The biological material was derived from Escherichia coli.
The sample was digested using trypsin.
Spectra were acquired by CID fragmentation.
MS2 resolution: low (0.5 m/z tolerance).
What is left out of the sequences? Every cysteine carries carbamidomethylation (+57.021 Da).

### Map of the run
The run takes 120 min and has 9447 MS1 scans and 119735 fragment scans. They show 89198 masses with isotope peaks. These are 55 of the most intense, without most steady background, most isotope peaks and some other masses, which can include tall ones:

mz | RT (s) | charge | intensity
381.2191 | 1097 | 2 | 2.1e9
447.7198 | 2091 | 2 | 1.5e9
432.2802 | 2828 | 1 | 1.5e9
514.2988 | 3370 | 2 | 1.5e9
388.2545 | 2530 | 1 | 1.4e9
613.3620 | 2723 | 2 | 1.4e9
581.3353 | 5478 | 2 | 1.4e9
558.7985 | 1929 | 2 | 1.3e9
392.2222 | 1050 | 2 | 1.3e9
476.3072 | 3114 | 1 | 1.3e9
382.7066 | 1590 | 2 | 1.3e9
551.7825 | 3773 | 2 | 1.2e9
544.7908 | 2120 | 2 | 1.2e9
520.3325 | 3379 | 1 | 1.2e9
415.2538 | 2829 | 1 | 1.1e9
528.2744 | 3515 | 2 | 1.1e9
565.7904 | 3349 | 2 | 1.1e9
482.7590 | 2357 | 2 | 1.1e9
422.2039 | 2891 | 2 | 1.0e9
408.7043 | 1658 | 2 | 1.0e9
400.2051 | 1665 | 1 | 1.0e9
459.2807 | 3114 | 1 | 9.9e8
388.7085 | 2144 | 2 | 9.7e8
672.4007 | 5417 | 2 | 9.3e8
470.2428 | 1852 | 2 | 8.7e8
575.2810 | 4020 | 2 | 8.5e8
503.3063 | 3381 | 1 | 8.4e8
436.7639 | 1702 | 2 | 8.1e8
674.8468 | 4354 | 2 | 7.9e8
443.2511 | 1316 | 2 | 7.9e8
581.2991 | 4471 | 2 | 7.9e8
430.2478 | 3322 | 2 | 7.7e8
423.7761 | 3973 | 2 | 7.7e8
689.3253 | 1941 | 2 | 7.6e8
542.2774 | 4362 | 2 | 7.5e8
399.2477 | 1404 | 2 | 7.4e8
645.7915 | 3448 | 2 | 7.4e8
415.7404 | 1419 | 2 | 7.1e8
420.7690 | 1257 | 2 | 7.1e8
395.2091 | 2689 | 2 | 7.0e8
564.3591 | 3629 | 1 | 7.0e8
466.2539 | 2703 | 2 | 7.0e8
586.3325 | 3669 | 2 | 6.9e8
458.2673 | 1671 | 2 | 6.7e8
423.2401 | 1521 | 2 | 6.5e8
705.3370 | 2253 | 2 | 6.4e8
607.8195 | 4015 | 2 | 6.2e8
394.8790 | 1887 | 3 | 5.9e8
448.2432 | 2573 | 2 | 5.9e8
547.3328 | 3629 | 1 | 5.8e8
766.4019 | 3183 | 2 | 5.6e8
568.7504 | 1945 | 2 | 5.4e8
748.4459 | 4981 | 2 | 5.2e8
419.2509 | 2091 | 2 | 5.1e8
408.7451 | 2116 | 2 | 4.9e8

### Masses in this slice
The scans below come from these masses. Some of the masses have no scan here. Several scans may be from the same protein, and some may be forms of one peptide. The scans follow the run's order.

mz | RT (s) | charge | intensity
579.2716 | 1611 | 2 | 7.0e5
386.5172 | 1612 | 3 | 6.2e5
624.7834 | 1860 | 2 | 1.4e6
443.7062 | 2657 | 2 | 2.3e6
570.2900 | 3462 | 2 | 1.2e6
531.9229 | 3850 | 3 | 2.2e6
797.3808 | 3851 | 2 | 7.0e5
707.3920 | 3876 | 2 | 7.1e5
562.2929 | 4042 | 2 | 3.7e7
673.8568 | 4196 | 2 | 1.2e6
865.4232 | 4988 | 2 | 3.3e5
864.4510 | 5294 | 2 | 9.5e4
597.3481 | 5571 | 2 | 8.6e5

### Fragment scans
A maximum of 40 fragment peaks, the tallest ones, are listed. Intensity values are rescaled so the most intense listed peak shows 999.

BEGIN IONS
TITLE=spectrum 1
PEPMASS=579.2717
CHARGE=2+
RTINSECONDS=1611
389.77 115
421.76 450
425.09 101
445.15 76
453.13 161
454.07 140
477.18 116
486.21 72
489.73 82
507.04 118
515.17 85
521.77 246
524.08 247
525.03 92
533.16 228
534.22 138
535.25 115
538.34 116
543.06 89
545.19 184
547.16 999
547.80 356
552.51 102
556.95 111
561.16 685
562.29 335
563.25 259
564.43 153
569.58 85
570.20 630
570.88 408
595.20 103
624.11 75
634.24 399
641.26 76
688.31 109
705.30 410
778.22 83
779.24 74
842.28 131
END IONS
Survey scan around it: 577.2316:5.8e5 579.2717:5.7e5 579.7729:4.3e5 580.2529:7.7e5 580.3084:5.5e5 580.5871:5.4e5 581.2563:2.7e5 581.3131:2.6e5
Hits:
1) DAEHAAQM(ox)LR [near certain]
Protein: dTTP/UTP pyrophosphatase (yhdE, P58629)
Fragment annotation: 563.25 y4 | 634.24 y5 | 705.30 y6 | 842.28 y7 | 421.76 y7^2+ | 486.21 y8^2+ | 521.77 y9^2+ | 453.13 b4 | 524.08 b5 | 595.20 b6 | 545.19 y4-18 | 688.31 y6-17 | 425.09 a4 | 570.20 precursor-18^2+ | 525.03 b5 iso1

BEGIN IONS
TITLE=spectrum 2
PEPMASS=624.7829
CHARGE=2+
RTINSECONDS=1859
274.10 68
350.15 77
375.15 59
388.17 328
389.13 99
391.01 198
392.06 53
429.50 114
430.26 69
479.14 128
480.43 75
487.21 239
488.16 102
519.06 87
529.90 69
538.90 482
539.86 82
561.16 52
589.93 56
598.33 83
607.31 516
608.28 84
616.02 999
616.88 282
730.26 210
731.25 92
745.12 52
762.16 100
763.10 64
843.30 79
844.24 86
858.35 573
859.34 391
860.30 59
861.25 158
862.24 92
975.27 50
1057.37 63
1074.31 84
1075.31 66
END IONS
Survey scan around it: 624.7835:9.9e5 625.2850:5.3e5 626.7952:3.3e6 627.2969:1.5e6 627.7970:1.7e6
Hits:
1) GDW(diox)QNEVNVR [very likely]
Protein: Formate acetyltransferase 1 (pflB, P09373)
Fragment annotation: 274.10 y2 | 388.17 y3 | 487.21 y4 | 730.26 y6 | 858.35 y7 | 429.50 y7^2+ | 538.90 y8^2+ | 391.01 b3 | 519.06 b4 | 762.16 b6 | 861.25 b7 | 975.27 b8 | 1074.31 b9 | 745.12 b6-17 | 843.30 b7-18 | 844.24 b7-17 | 1057.37 b9-17 | 616.02 precursor-18^2+ | 389.13 y3 iso1 | 392.06 b3 iso1 | 488.16 y4 iso1 | 731.25 y6 iso1 | 763.10 b6 iso1 | 859.34 y7 iso1 | 862.24 b7 iso1 | 1075.31 b9 iso1

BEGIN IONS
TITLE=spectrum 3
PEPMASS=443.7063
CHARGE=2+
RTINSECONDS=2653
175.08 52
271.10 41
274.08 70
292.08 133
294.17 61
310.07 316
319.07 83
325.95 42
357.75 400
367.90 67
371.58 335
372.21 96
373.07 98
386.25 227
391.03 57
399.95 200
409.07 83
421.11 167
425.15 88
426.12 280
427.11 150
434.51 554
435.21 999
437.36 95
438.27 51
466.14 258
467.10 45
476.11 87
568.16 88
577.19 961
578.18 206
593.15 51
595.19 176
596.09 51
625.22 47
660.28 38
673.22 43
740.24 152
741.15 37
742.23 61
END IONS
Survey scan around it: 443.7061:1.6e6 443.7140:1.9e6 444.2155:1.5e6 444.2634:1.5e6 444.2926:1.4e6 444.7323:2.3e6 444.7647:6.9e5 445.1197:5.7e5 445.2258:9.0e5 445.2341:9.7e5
Hits:
1) GSFEFSGR [near certain]
Protein: Protein AsmA (asmA, P28249)
Fragment annotation: 175.08 y1 | 319.07 y3 | 466.14 y4 | 595.19 y5 | 742.23 y6 | 371.58 y6^2+ | 292.08 b3 | 421.11 b4 | 568.16 b5 | 274.08 b3-18 | 434.51 precursor-18^2+ | 467.10 y4 iso1 | 596.09 y5 iso1

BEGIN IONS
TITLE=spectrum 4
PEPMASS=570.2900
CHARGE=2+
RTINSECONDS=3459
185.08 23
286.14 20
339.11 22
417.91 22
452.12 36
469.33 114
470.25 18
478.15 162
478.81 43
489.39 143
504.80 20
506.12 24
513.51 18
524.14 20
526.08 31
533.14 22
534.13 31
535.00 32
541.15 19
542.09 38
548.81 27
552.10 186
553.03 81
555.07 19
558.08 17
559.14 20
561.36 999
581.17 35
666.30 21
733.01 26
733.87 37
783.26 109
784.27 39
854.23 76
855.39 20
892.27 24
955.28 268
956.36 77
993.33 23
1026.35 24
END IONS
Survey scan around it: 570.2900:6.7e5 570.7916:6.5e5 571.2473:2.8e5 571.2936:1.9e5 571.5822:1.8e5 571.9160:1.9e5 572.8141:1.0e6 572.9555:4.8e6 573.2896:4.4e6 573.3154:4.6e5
Hits:
1) LATAW(ox)EGFTK [very likely]
Protein: Formate acetyltransferase 1 (pflB, P09373)
Fragment annotation: 452.12 y4 | 581.17 y5 | 783.26 y6 | 854.23 y7 | 955.28 y8 | 478.15 y8^2+ | 1026.35 y9 | 185.08 b2 | 286.14 b3 | 559.14 b5 | 892.27 b8 | 993.33 b9 | 469.33 y8-18^2+ | 339.11 b4-18 | 541.15 b5-18 | 561.36 precursor-18^2+ | 784.27 y6 iso1 | 855.39 y7 iso1 | 956.36 y8 iso1

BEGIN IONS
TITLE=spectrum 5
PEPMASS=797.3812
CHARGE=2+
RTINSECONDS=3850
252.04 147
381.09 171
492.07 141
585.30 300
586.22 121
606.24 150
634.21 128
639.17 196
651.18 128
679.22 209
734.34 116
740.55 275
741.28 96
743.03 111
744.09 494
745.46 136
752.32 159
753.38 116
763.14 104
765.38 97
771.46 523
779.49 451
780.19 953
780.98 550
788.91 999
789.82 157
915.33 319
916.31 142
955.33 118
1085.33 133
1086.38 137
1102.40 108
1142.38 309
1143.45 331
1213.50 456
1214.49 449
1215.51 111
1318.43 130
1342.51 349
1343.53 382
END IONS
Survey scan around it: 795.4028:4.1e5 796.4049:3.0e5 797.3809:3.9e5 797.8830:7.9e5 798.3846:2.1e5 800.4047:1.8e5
Hits:
1) NHEAGGIYLFTDEK [near certain]
Protein: Putative monooxygenase YdhR (ydhR, P0ACX3)
Fragment annotation: 639.17 y5 | 752.32 y6 | 915.33 y7 | 1142.38 y10 | 1213.50 y11 | 1342.51 y12 | 740.55 y13^2+ | 252.04 b2 | 381.09 b3 | 679.22 b7 | 955.33 b9 | 1102.40 b10 | 1318.43 b12 | 734.34 y6-18 | 492.07 b5-17 or y4 | 1085.33 y9 or b10-17 | 916.31 y7 iso1

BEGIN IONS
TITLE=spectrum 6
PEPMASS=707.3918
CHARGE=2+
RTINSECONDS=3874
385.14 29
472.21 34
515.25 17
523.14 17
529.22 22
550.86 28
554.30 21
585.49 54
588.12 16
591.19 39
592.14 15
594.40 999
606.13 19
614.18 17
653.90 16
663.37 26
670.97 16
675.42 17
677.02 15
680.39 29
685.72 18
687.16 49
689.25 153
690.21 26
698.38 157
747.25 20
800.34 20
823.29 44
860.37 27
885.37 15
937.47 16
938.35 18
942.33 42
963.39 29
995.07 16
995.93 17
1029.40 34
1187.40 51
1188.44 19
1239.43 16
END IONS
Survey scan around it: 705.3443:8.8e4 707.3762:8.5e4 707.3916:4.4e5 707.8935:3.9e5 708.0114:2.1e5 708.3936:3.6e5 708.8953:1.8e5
Hits:
1) LLPTEIM(ox)AGSPIR [near certain]
Protein: Cell division protein FtsP (ftsP, P26648)
Fragment annotation: 385.14 y3 | 472.21 y4 | 529.22 y5 | 860.37 y8 | 1187.40 y11 | 594.40 y11^2+ | 554.30 b5 | 885.37 b8 | 942.33 b9 | 1029.40 b10 | 698.38 precursor-18^2+ | 1188.44 y11 iso1

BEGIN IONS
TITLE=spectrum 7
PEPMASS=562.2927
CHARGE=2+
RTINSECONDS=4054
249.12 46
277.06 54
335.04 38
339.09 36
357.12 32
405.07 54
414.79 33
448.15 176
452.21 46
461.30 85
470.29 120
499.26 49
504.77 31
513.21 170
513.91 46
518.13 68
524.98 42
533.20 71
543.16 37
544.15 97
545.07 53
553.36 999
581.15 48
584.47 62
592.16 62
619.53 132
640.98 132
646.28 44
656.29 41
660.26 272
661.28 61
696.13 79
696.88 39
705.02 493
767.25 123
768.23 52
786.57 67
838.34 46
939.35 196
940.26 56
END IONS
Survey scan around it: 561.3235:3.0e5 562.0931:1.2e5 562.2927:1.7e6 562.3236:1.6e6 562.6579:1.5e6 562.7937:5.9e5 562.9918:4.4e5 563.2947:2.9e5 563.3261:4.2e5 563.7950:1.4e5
Compared with scan 4, this peptide measures about 15.99 Da lighter. The peaks in common include that scan's y4 and y5. Shifted by that mass, divided by the ion's charge: that scan's b5 to 543.16, y6 to 767.25, y7 to 838.34, y8 to 939.35, y8^2+ to 470.29.
Hits:
1) LATAWEGFTK [near certain]
Protein: Formate acetyltransferase 1 (pflB, P09373)
Fragment annotation: 452.21 y4 | 581.15 y5 | 767.25 y6 | 838.34 y7 | 939.35 y8 | 470.29 y8^2+ | 357.12 b4 | 543.16 b5 | 461.30 y8-18^2+ | 339.09 b4-18 | 553.36 precursor-18^2+ | 768.23 y6 iso1 | 940.26 y8 iso1

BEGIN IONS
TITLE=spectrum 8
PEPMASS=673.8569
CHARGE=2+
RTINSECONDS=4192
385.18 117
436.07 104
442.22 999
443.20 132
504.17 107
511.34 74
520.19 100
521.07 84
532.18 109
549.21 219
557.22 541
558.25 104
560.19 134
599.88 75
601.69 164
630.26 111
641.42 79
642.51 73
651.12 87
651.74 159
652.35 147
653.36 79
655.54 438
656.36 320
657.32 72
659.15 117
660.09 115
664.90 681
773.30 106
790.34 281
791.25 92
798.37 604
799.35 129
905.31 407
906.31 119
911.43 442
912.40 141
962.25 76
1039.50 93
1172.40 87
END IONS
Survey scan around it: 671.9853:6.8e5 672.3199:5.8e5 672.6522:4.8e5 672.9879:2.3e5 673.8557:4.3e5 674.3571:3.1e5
Hits:
1) SGYQLQLDGPLR [near certain]
Protein: Protein AsmA (asmA, P28249)
Fragment annotation: 385.18 y3 | 442.22 y4 | 557.22 y5 | 798.37 y7 | 911.43 y8 | 1039.50 y9 | 520.19 y9^2+ | 601.69 y10^2+ | 630.26 y11^2+ | 436.07 b4 | 549.21 b5 | 790.34 b7 | 905.31 b8 | 962.25 b9 | 1172.40 b11 | 652.35 y6-18 | 511.34 y9-18^2+ | 532.18 b5-17 | 659.15 b6-18 | 773.30 b7-17 | 664.90 precursor-18^2+ | 443.20 y4 iso1 | 558.25 y5 iso1 | 791.25 b7 iso1 | 799.35 y7 iso1 | 906.31 b8 iso1 | 912.40 y8 iso1

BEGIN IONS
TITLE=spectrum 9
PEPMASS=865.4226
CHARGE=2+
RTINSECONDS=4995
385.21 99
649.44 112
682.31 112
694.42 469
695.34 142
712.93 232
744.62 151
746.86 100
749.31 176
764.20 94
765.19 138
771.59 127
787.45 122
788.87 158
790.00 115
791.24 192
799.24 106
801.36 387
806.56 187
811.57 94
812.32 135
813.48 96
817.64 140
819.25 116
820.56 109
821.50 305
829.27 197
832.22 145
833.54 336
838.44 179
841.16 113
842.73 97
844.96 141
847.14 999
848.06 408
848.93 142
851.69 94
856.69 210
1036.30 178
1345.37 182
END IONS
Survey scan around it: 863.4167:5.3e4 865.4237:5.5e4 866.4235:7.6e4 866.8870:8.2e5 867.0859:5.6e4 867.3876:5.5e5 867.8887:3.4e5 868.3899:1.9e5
Hits:
1) M(ox)M(ox)SPNADWAPVLPIR [toss-up]
Protein: Cell division protein FtsP (ftsP, P26648), if the peptide is right
Fragment annotation: 385.21 y3 | 694.42 y6 | 765.19 y7 | 1036.30 b9 | 1345.37 b12 | 695.34 y6 iso1

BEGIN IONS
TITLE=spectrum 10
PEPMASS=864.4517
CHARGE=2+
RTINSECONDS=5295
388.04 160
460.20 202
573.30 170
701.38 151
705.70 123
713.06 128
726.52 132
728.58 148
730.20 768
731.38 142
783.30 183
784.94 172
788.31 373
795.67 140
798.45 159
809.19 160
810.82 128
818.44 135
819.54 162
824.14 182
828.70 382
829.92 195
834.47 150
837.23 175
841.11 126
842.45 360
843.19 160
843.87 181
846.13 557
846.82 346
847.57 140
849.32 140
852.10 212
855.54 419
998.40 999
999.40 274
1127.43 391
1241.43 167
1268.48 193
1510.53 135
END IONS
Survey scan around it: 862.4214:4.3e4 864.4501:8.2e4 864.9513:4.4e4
Hits:
1) (+26)-VFDVNEPLSQINQAK [likely]
Protein: Putative monooxygenase YdhR (ydhR, P0ACX3), if the peptide is right
Fragment annotation: 460.20 y4 | 573.30 y5 | 701.38 y6 | 788.31 y7 | 998.40 y9 | 1127.43 y10 | 1241.43 y11 | 728.58 y13^2+ | 388.04 b3 | 730.20 b6 | 1268.48 b11 | 1510.53 b13 | 713.06 b6-17 | 809.19 b7-18 | 855.54 precursor-18^2+ | 731.38 b6 iso1 | 999.40 y9 iso1

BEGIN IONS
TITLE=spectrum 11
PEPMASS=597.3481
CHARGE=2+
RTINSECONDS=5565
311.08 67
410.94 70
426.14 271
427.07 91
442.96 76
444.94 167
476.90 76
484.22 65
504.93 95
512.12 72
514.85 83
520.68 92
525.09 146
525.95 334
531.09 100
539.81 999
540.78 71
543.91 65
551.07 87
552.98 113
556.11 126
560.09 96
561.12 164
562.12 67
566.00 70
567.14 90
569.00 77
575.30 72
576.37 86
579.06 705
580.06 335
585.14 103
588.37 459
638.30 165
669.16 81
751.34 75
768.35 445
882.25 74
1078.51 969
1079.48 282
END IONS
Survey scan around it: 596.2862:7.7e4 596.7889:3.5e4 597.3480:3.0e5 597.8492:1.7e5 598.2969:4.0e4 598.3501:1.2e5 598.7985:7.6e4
Hits:
1) GSIGQLLVNPVP [near certain]
Protein: Cell division protein FtsP (ftsP, P26648)
Fragment annotation: 525.09 y5 | 638.30 y6 | 556.11 b6 | 669.16 b7 | 768.35 b8 | 1078.51 b11 | 426.14 y4 or b5-17 | 588.37 precursor-18^2+ | 1079.48 b11 iso1

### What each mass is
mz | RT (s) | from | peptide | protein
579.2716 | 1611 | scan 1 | DAEHAAQM(ox)LR | yhdE
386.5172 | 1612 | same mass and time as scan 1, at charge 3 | DAEHAAQM(ox)LR | yhdE
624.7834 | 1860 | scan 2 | GDW(diox)QNEVNVR | pflB
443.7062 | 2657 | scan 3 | GSFEFSGR | asmA
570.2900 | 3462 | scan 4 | LATAW(ox)EGFTK | pflB
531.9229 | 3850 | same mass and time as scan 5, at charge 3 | NHEAGGIYLFTDEK | ydhR
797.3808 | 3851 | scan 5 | NHEAGGIYLFTDEK | ydhR
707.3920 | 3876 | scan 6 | LLPTEIM(ox)AGSPIR | ftsP
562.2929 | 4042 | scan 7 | LATAWEGFTK | pflB
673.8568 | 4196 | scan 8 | SGYQLQLDGPLR | asmA
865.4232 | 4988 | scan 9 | M(ox)M(ox)SPNADWAPVLPIR (uncertain) | ftsP, if the peptide is right
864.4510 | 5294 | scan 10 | (+26)-VFDVNEPLSQINQAK (uncertain) | ydhR, if the peptide is right
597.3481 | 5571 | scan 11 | GSIGQLLVNPVP | ftsP

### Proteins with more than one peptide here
- Scans 2, 4 and 7: 2 peptides of Formate acetyltransferase 1 (pflB, P09373). These scans cover residues 8-27 of its 760 residues.
- Scans 3 and 8: 2 peptides of Protein AsmA (asmA, P28249). These scans cover residues 43-54 and 184-191 of its 617 residues.
- Scans 6 and 11: 2 peptides of Cell division protein FtsP (ftsP, P26648). These scans cover residues 340-352 and 459-470 of its 470 residues. Scan 9 may belong here too.